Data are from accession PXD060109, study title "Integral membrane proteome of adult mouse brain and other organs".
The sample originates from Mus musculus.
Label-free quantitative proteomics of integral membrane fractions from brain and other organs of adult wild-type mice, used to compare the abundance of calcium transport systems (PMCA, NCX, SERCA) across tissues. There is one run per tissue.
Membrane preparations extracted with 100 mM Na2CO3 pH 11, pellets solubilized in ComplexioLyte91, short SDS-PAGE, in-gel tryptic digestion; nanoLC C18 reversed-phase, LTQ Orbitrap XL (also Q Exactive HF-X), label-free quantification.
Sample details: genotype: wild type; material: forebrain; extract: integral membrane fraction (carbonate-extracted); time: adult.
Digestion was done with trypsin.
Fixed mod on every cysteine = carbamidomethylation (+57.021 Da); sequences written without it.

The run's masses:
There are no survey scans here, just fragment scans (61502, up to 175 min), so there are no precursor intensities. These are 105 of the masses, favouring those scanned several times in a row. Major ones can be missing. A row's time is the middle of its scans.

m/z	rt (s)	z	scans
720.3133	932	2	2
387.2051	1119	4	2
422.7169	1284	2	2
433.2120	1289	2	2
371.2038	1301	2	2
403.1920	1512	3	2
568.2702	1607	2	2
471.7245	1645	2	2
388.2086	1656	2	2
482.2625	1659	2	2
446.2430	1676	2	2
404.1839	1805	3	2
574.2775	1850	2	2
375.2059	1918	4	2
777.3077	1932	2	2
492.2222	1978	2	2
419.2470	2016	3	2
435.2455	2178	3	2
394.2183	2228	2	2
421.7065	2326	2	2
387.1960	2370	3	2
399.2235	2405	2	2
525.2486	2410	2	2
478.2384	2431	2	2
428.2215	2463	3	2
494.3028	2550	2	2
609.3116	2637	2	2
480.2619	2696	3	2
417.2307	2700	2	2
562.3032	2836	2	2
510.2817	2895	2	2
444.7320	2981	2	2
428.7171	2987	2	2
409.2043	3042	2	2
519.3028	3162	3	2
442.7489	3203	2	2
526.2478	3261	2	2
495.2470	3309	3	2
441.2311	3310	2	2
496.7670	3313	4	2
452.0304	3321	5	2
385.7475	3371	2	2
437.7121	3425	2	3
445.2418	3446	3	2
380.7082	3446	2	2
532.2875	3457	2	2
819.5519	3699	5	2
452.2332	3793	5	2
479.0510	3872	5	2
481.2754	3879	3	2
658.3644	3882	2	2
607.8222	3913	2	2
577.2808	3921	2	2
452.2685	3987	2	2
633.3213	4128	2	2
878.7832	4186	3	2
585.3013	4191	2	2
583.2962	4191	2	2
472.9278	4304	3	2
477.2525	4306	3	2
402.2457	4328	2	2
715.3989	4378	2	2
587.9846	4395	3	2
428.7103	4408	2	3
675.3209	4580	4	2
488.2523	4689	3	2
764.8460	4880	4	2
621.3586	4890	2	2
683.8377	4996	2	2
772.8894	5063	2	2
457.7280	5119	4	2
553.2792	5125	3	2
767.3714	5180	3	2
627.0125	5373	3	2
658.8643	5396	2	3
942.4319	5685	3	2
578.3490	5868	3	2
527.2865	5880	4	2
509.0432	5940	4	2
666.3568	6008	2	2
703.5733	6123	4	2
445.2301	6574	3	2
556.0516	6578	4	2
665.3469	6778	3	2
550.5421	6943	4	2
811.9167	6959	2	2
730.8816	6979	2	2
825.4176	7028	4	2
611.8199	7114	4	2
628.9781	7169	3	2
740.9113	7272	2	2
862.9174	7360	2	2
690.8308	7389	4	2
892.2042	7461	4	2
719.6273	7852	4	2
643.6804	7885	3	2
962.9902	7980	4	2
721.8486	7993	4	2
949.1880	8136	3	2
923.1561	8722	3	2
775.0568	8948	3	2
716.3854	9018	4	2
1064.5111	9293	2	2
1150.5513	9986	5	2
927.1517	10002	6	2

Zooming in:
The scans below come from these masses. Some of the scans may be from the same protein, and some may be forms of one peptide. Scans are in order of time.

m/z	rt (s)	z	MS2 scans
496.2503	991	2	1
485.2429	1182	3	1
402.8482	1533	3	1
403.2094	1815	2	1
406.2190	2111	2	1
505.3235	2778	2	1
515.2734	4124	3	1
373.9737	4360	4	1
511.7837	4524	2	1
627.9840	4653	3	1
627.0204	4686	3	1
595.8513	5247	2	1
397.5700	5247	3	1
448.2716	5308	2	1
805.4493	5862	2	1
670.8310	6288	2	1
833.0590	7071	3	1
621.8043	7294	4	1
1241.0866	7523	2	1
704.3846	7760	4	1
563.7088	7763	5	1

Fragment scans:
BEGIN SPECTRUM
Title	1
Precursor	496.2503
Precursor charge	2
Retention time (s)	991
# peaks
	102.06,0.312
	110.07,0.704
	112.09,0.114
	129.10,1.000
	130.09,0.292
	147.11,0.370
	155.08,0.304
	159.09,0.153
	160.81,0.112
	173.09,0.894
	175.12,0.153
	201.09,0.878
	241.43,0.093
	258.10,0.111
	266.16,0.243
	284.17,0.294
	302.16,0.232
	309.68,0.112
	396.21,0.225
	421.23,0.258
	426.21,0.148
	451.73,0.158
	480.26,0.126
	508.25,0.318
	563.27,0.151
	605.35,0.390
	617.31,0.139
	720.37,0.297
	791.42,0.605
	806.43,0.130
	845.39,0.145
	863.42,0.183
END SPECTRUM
Proposed sequence: AEADALHHK (confidence 0.99)
Source protein: Reticulophagy regulator 2 (Retreg2, Q6NS82)
Marked peaks: 102.06 Imm-E, 110.07 Imm-H, 129.10 y1-H2O, 130.09 y1-NH3, 147.11 y1, 173.09 a2, 201.09 b2, 266.16 y2-H2O, 284.17 y2, 396.21 y7++, 421.23 y3, 451.73 y8-H2O++, 605.35 y5, 720.37 y6, 791.42 y7, 845.39 b8

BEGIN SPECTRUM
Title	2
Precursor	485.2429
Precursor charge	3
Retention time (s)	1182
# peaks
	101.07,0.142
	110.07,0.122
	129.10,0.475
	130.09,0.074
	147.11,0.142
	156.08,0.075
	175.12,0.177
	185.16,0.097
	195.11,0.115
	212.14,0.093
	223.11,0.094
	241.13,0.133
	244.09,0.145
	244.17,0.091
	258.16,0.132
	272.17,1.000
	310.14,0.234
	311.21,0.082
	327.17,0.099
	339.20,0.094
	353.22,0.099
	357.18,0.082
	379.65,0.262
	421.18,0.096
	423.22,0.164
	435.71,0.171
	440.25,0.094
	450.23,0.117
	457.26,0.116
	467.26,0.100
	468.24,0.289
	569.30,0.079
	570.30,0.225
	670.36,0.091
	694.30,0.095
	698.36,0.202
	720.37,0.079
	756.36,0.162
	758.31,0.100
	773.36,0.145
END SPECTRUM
Proposed sequence: TRPSQQPSQGDPR (confidence 0.90)
Source protein: Calcium/manganese antiporter SLC30A10 (Slc30a10, Q3UVU3)
Marked peaks: 101.07 Imm-Q, 175.12 y1, 241.13 b2-NH3, 258.16 b2, 272.17 y2, 570.30 b5, 670.36 a6, 698.36 b6, 756.36 y7

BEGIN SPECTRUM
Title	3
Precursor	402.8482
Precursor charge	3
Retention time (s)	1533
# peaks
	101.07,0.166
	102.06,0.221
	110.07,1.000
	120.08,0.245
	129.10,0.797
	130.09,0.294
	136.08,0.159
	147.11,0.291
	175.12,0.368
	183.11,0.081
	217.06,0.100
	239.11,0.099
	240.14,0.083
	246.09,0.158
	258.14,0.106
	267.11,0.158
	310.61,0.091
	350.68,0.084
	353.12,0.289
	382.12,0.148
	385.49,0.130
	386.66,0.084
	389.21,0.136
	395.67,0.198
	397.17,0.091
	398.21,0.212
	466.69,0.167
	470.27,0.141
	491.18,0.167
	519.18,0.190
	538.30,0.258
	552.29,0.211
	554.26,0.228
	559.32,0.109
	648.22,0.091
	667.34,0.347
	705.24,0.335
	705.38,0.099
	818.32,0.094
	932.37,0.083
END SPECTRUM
Proposed sequence: (ac)-MSEEAEVDVR (confidence 0.85)
Source protein: Basonuclin zinc finger protein 2 (Bnc2, H3BLG6)
Marked peaks: 102.06 Imm-E, 175.12 y1, 389.21 y3, 397.17 prec-NH3+++, 470.27 y4-H2O, 491.18 a4, 519.18 b4, 818.32 b7

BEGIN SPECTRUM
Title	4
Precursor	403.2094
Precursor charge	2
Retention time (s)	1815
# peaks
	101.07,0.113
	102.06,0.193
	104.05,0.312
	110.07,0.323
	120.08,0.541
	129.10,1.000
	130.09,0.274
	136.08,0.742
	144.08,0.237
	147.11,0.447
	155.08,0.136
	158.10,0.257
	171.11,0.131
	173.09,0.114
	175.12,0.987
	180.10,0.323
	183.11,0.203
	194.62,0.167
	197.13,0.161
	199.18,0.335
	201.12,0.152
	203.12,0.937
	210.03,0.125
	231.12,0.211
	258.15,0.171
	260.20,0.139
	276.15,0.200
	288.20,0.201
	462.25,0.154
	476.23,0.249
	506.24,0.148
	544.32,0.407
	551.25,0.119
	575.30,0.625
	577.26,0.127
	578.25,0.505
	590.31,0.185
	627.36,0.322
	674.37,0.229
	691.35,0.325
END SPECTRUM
Proposed sequence: MVIGEEK (confidence 0.95)
Source protein: Phosphatidate cytidylyltransferase, mitochondrial (Tamm41, Q3TUH1)
Marked peaks: 102.06 Imm-E, 104.05 Imm-M, 129.10 y1-H2O, 130.09 y1-NH3, 147.11 y1, 203.12 a2, 231.12 b2, 258.15 y2-H2O, 276.15 y2, 575.30 y5, 674.37 y6

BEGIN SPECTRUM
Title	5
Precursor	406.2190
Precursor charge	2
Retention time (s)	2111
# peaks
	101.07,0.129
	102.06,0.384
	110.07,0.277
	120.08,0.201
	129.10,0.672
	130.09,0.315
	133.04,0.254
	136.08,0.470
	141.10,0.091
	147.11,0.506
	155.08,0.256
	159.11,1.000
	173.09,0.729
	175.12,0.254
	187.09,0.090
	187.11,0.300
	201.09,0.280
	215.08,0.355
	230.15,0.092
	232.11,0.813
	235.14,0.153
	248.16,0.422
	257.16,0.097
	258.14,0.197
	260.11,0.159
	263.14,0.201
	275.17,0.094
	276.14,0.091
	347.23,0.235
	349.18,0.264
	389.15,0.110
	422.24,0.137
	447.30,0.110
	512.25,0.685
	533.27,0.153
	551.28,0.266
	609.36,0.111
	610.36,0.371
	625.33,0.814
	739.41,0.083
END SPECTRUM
Proposed sequence: SVIYSSR (confidence 0.95)
Source protein: Phosphatidate cytidylyltransferase, mitochondrial (Tamm41, Q3TUH1)
Marked peaks: 136.08 Imm-Y, 159.11 a2, 175.12 y1, 187.11 b2, 349.18 y3, 512.25 y4, 625.33 y5

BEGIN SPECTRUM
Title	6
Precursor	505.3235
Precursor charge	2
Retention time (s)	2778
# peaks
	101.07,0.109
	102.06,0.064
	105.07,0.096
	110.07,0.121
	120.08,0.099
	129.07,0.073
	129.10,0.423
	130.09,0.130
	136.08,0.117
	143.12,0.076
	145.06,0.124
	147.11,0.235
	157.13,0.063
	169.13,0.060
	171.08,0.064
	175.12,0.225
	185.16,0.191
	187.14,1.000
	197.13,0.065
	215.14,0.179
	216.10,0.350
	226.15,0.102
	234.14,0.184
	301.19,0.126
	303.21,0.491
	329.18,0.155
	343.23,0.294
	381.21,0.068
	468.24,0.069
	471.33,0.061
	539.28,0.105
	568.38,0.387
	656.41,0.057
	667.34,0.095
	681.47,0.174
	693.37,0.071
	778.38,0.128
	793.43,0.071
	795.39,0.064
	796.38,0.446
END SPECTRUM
Proposed sequence: SGAILPKPVK (confidence 0.99)
Source protein: Essential MCU regulator, mitochondrial (Smdt1, Q9DB10)
Marked peaks: 129.10 y1-H2O, 130.09 y1-NH3, 145.06 b2, 147.11 y1, 216.10 b3, 301.19 a4, 329.18 b4, 343.23 y3, 471.33 y4, 568.38 y5, 681.47 y6
Apparently also in the isolation window: TIEQASFSK, 2+, precursor 505.76. Ions: 215.14 b2, 234.14 y2, 381.21 y3, 468.24 y4, 539.28 y5, 667.34 y6, 796.38 y7

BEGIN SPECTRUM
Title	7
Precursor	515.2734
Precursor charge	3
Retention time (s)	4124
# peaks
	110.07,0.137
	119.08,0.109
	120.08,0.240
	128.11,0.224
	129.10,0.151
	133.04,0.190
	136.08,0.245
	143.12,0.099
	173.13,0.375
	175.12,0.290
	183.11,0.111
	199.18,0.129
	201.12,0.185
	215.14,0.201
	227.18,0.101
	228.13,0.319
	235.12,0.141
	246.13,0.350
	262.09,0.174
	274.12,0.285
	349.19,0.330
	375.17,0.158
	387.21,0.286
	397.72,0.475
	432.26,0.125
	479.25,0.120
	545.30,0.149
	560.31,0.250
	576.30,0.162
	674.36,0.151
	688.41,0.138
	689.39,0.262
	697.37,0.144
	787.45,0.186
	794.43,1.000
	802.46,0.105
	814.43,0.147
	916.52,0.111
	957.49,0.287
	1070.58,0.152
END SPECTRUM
Proposed sequence: VTCLLYPHQVSAR (confidence 0.99)
Source protein: WD repeat-containing protein 7 (Wdr7, Q920I9)
Marked peaks: 110.07 Imm-H, 133.04 Imm-C(cam), 136.08 Imm-Y, 173.13 a2, 175.12 y1, 183.11 b2-H2O, 199.18 int. LL-CO, 201.12 b2, 227.18 int. LL, 228.13 int. QV, 246.13 int. CL-CO, 262.09 int. TC, 274.12 int. CL, 349.19 y6++, 375.17 int. TCL, 387.21 int. CLL, 397.72 y7++, 432.26 y4, 479.25 y8++, 560.31 y5, 697.37 y6, 794.43 y7, 957.49 y8, 1070.58 y9

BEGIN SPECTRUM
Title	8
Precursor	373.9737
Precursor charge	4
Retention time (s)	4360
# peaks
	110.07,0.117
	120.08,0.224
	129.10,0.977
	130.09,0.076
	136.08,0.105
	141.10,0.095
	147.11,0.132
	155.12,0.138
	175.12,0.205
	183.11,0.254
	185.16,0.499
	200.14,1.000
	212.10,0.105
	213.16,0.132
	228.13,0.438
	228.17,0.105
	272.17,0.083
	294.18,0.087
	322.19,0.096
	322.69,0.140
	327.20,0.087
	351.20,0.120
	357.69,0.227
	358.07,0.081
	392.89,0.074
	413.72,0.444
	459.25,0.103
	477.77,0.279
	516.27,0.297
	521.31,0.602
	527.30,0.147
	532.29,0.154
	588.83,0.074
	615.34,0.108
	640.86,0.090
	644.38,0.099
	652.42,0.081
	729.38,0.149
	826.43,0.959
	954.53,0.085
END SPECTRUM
Proposed sequence: VLNIVKPNVGHFR (confidence 0.99)
Source protein: Phosphatidate cytidylyltransferase, mitochondrial (Tamm41, Q3TUH1)
Marked peaks: 110.07 Imm-H, 120.08 Imm-F, 175.12 y1, 185.16 a2, 200.14 int. LN-CO, 212.10 int. PN, 213.16 b2, 228.13 int. LN, 228.17 int. VK, 322.19 y2, 327.20 b3, 413.72 y7++, 459.25 y3, 477.77 y8++, 516.27 y4, 527.30 y9++, 615.34 y5, 640.86 y11++, 729.38 y6, 826.43 y7, 954.53 y8

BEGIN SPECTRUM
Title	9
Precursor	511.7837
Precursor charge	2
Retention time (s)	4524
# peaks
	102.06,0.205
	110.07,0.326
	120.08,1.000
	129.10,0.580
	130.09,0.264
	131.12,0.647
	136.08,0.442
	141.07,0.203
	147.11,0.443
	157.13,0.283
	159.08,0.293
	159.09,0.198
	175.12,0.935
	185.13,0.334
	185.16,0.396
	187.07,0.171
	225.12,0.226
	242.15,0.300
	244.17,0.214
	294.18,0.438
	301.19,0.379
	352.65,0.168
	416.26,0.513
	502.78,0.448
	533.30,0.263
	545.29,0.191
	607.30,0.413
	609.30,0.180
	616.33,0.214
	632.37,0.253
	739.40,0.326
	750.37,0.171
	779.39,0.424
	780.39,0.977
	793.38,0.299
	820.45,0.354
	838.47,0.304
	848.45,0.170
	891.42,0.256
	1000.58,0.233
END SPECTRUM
Proposed sequence: no peptide assigned

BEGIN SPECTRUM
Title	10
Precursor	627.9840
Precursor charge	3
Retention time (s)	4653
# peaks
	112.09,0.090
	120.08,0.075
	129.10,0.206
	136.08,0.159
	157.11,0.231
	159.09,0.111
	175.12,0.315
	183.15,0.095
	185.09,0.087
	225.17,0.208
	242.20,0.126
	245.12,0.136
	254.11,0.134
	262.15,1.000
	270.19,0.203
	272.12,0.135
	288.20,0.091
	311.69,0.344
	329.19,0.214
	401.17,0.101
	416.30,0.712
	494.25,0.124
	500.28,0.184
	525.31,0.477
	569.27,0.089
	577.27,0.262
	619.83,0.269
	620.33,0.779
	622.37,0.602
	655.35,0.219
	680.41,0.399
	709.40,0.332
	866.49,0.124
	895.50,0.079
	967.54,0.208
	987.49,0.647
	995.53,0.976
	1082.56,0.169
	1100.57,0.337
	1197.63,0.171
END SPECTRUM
Proposed sequence: STTEPGPPGYSVSPPVPGR (confidence 0.90)
Source protein: Hepatic and glial cell adhesion molecule (Hepacam, Q640R3)
Marked peaks: 112.09 Imm-R-NH3, 136.08 Imm-Y, 157.11 y1-H2O, 175.12 y1, 272.12 b3-H2O, 311.69 y6++, 329.19 y3, 401.17 b4-H2O, 525.31 y5, 569.27 int. PGPPGY, 622.37 y6, 655.35 y13++, 709.40 y7, 895.50 y9

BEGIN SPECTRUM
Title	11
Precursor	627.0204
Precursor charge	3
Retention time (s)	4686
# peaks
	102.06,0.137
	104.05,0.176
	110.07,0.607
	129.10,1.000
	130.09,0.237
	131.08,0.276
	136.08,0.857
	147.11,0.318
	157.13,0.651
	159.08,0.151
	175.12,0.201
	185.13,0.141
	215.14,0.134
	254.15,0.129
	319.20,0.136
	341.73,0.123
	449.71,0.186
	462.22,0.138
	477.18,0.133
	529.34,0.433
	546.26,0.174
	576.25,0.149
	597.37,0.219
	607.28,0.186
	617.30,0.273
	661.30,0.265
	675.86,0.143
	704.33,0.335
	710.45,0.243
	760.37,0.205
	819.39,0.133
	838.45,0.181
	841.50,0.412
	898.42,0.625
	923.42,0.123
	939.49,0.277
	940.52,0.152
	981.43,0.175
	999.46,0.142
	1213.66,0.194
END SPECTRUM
Proposed sequence: not identified

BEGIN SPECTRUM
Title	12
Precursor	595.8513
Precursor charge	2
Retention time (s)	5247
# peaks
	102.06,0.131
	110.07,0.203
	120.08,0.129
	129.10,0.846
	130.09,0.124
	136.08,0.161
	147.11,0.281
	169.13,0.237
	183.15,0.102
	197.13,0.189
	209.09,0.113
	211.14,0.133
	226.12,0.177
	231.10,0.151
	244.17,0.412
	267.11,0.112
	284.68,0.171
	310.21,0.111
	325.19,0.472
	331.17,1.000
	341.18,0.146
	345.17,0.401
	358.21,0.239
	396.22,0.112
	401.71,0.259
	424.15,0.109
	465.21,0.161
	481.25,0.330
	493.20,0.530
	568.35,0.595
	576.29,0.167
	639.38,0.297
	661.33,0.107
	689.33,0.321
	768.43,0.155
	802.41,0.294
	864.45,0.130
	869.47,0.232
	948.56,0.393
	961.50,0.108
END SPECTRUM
Proposed sequence: KNPMALYILK (confidence 0.60)
Source protein: Hepatic and glial cell adhesion molecule (Hepacam, Q640R3), if the peptide is right
Marked peaks: 129.10 y1-H2O, 130.09 y1-NH3, 136.08 Imm-Y, 147.11 y1, 226.12 b2-NH3, 948.56 y8

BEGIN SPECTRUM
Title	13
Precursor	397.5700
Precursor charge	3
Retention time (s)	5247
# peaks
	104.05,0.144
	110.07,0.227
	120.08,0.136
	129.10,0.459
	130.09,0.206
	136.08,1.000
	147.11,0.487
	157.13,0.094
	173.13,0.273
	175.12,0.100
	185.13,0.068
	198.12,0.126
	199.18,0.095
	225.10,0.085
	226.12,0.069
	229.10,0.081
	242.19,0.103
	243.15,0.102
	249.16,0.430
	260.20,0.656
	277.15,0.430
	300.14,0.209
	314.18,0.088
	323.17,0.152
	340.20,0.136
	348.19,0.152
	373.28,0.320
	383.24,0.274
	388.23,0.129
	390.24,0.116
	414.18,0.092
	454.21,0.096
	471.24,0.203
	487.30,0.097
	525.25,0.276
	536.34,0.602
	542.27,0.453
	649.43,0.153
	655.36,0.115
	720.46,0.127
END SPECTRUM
Proposed sequence: KNPMALYILK (confidence 0.99)
Source protein: Hepatic and glial cell adhesion molecule (Hepacam, Q640R3)
Marked peaks: 104.05 Imm-M, 129.10 y1-H2O, 130.09 y1-NH3, 136.08 Imm-Y, 147.11 y1, 157.13 int. AL-CO, 185.13 int. AL, 226.12 b2-NH3, 229.10 int. PM, 242.19 y2-H2O, 243.15 b2, 249.16 int. LY-CO, 260.20 y2, 277.15 int. LY, 300.14 int. PMA, 323.17 b3-NH3, 340.20 b3, 348.19 int. ALY, 373.28 y3, 390.24 int. LYI, 414.18 int. NPMA, 454.21 b4-NH3, 471.24 b4, 525.25 b5-NH3, 536.34 y4, 542.27 b5, 649.43 y5, 655.36 b6, 720.46 y6

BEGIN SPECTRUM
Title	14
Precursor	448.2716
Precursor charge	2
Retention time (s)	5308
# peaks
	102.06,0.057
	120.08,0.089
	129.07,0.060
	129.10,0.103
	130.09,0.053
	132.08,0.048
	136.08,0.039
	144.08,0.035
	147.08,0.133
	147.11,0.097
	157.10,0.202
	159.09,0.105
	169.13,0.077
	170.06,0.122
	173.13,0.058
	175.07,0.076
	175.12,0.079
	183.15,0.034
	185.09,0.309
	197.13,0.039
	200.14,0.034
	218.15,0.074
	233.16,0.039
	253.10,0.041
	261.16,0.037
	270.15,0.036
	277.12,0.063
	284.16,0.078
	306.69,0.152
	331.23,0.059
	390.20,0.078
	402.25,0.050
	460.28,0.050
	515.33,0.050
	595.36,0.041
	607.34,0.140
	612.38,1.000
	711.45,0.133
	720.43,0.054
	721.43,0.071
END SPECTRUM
Proposed sequence: VPSPGLLGR (confidence 0.40)
Source protein: Isoform 18 of Protocadherin-15 (Pcdh15, Q99PJ1-18) (or a close relative), if the peptide is right
Marked peaks: 169.13 a2, 175.12 y1, 197.13 b2, 284.16 b3, 306.69 y6++, 515.33 y5, 595.36 y6-NH3, 612.38 y6
Apparently also in the isolation window: SSLFELAK, 2+, precursor 447.75. Ions: 147.11 y1, 175.07 b2, 218.15 y2, 331.23 y3, 460.28 y4, 607.34 y5, 720.43 y6

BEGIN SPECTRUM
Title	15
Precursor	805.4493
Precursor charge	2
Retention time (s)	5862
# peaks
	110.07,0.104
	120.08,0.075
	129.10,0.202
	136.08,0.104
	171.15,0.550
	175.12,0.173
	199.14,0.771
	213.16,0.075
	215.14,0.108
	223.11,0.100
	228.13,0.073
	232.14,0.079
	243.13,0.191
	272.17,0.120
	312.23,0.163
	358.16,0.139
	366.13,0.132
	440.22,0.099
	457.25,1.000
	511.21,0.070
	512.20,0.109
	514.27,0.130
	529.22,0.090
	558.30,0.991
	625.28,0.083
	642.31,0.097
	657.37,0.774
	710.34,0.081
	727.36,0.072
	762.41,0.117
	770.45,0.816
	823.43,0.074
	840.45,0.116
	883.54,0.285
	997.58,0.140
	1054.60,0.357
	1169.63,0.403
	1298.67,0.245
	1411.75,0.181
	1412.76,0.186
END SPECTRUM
Proposed sequence: VVLEDGNLLVTPGAGR (confidence 0.99)
Source protein: Dihydropyrimidinase-related protein 4 (Dpysl4, O35098)
Marked peaks: 171.15 a2, 175.12 y1, 199.14 b2, 213.16 int. VL, 215.14 int. LE-CO, 228.13 int. NL, 232.14 y2, 243.13 int. LE, 312.23 b3, 358.16 int. LED, 440.22 y5-NH3, 457.25 y5, 558.30 y6, 657.37 y7, 710.34 b7-NH3, 727.36 b7, 770.45 y8, 823.43 b8-NH3, 840.45 b8, 883.54 y9, 997.58 y10, 1054.60 y11, 1169.63 y12, 1298.67 y13, 1411.75 y14, 1412.76 y14 M+1

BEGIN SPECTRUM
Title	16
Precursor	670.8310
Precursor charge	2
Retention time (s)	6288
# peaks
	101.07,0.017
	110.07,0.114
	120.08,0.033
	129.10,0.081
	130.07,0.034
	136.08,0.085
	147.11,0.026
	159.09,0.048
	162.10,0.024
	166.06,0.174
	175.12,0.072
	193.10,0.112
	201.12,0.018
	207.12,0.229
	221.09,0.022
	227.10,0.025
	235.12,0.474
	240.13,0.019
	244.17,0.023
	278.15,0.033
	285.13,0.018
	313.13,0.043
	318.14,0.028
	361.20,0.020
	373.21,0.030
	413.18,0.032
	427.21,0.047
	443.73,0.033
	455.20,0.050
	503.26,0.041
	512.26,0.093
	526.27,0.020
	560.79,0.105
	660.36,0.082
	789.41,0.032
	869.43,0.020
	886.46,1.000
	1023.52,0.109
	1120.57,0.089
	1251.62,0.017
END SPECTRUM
Proposed sequence: unidentified

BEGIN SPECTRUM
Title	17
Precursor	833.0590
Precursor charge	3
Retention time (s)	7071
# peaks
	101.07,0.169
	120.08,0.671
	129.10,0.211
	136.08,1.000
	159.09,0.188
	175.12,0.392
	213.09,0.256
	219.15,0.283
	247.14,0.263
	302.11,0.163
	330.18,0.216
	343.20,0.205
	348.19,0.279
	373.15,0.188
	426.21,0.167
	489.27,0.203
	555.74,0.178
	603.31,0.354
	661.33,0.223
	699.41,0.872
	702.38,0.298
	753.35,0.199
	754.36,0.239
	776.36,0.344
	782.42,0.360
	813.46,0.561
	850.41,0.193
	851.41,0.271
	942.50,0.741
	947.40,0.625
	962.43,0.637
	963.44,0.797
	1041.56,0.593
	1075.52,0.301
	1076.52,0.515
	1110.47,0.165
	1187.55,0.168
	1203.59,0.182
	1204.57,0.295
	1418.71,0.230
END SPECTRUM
Proposed sequence: VLM(ox)EDDDLYSCVVENPISQVR (confidence 0.90)
Source protein: Hepatic and glial cell adhesion molecule (Hepacam, Q640R3)
Marked peaks: 101.07 Imm-Q, 136.08 Imm-Y, 175.12 y1, 489.27 y4, 699.41 y6, 813.46 y7, 942.50 y8, 947.40 b8, 1041.56 y9, 1110.47 b9

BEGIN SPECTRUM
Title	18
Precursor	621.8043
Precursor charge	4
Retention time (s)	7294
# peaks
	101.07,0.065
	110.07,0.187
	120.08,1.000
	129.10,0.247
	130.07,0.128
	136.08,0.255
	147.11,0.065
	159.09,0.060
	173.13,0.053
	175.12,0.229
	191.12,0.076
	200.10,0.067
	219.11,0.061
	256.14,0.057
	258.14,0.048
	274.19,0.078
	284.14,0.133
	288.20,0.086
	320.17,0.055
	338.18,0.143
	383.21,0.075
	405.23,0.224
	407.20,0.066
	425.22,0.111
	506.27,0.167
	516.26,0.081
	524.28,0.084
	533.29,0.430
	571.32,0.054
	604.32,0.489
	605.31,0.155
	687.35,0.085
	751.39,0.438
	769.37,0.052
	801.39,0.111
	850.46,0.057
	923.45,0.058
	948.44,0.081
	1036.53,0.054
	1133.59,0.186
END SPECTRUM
Proposed sequence: not identified

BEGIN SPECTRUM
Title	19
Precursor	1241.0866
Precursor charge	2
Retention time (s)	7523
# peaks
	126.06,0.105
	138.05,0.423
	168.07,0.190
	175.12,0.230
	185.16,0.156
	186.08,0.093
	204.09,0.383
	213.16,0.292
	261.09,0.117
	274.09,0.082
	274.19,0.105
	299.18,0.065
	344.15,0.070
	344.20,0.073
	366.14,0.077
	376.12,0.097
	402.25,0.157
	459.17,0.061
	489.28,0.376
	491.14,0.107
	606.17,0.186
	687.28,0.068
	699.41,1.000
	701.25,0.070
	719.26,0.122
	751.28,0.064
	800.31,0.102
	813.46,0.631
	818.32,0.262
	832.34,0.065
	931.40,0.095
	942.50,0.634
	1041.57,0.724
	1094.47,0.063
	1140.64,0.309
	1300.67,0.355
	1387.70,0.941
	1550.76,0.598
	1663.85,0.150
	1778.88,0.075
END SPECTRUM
Compared with scan 17, the neutral mass is about 16.00 Da lighter. Shared peaks include that scan's y1, y4, y6, y7, y8 and y9. Shifted by that mass: scan 17's b8 to 931.40, b9 to 1094.47.
Proposed sequence: VLMEDDDLYSCVVENPISQVR (confidence 0.99)
Source protein: Hepatic and glial cell adhesion molecule (Hepacam, Q640R3)
Marked peaks: 175.12 y1, 185.16 a2, 213.16 b2, 261.09 int. ME, 274.19 y2, 344.15 int. DDL, 344.20 b3, 376.12 int. MED, 402.25 y3, 459.17 int. DDDL, 489.28 y4, 491.14 int. MEDD, 699.41 y6, 800.31 b7-H2O, 813.46 y7, 818.32 b7, 931.40 b8, 942.50 y8, 1041.57 y9, 1094.47 b9, 1140.64 y10, 1300.67 y11, 1387.70 y12, 1550.76 y13, 1663.85 y14, 1778.88 y15

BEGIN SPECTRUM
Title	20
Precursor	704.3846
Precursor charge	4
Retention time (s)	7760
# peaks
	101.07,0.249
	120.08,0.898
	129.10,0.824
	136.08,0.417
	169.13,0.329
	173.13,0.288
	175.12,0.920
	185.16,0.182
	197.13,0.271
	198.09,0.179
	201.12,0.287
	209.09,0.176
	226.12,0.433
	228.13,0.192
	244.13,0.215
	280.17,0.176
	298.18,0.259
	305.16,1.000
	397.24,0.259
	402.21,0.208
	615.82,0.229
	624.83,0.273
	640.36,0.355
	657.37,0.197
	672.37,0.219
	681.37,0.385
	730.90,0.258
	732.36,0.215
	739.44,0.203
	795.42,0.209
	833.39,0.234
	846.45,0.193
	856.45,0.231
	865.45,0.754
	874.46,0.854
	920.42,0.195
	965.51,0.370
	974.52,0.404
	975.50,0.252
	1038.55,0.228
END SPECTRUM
Proposed sequence: DKPVTVVQSIGTEVIGTLRPDYRDR (confidence 0.90)
Source protein: Hepatic and glial cell adhesion molecule (Hepacam, Q640R3)
Marked peaks: 101.07 Imm-Q, 136.08 Imm-Y, 169.13 int. PV-CO, 173.13 int. VT-CO, 175.12 y1, 197.13 int. PV, 201.12 int. VT, 226.12 b2-H2O, 228.13 int. VQ, 244.13 b2, 280.17 int. PVT-H2O, 298.18 int. PVT, 305.16 y4++, 397.24 int. PVTV, 615.82 y10-H2O++, 624.83 y10++, 640.36 b6, 672.37 y11-H2O++, 681.37 y11++, 730.90 y12++, 795.42 y13++, 865.45 y15-H2O++, 874.46 y15++, 965.51 y17-H2O++, 974.52 y17++, 1038.55 y18++

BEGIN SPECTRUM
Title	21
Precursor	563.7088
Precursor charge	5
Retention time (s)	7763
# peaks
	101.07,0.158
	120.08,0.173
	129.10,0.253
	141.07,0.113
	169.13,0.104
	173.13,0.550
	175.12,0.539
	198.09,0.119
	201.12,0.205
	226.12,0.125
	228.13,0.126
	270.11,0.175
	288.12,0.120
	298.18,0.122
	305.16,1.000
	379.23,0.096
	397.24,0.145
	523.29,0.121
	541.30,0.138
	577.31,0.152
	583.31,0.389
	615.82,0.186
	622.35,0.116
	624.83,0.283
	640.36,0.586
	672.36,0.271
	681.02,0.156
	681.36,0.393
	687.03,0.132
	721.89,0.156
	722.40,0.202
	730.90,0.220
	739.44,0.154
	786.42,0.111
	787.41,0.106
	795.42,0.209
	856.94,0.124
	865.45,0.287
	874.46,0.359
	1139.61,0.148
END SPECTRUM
Same neutral mass as scan 20, in a different charge state and at about the same time. Shared peaks include scan 20's b6, y1, y4++, y10++, y11++, y12++, y13++ and y15++.
Proposed sequence: DKPVTVVQSIGTEVIGTLRPDYRDR (confidence 0.90)
Source protein: Hepatic and glial cell adhesion molecule (Hepacam, Q640R3)
Marked peaks: 101.07 Imm-Q, 173.13 int. VT-CO, 175.12 y1, 201.12 int. VT, 226.12 b2-H2O, 228.13 int. VQ, 270.11 int. GTE-H2O, 288.12 int. GTE, 298.18 int. PVT, 305.16 y4++, 397.24 int. PVTV, 523.29 b5-H2O, 541.30 b5, 583.31 y15+++, 615.82 y10-H2O++, 622.35 b6-H2O, 624.83 y10++, 640.36 b6, 672.36 y11-H2O++, 681.36 y11++, 721.89 y12-H2O++, 722.40 y12-H2O++ M+1, 730.90 y12++, 739.44 b7, 786.42 y13-H2O++, 795.42 y13++, 865.45 y15-H2O++, 874.46 y15++

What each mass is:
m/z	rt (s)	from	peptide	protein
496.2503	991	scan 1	AEADALHHK	Retreg2
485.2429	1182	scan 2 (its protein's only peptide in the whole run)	TRPSQQPSQGDPR	Slc30a10 (rests on one peptide)
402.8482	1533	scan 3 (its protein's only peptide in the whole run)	(ac)-MSEEAEVDVR	Bnc2 (rests on one peptide)
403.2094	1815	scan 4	MVIGEEK	Tamm41
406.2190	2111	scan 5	SVIYSSR	Tamm41
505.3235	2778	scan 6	SGAILPKPVK	Smdt1
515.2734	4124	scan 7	VTCLLYPHQVSAR	Wdr7
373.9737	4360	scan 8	VLNIVKPNVGHFR	Tamm41
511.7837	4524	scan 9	unknown	-
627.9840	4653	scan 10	STTEPGPPGYSVSPPVPGR	Hepacam
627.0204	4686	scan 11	unknown	-
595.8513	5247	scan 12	KNPMALYILK (uncertain)	Hepacam, if the peptide is right
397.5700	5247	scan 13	KNPMALYILK	Hepacam
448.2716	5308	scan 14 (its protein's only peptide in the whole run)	VPSPGLLGR (only a guess)	Pcdh15 (or a close relative), if the peptide is right (rests on one peptide)
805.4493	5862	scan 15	VVLEDGNLLVTPGAGR	Dpysl4
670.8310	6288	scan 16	unknown	-
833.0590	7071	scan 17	VLM(ox)EDDDLYSCVVENPISQVR	Hepacam
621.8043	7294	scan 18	unknown	-
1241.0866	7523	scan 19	VLMEDDDLYSCVVENPISQVR	Hepacam
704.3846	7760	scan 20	DKPVTVVQSIGTEVIGTLRPDYRDR	Hepacam
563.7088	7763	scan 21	DKPVTVVQSIGTEVIGTLRPDYRDR	Hepacam

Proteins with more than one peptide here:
- Scans 4, 5 and 8: 3 peptides of Phosphatidate cytidylyltransferase, mitochondrial (Tamm41, Q3TUH1). These scans cover residues 192-198, 201-213 and 317-323 of its 337 residues.
- Scans 10, 13, 17, 19, 20 and 21: 4 peptides of Hepatic and glial cell adhesion molecule (Hepacam, Q640R3). These scans cover residues 74-98, 207-227, 307-316 and 333-351 of its 418 residues. Scan 12 may belong here too.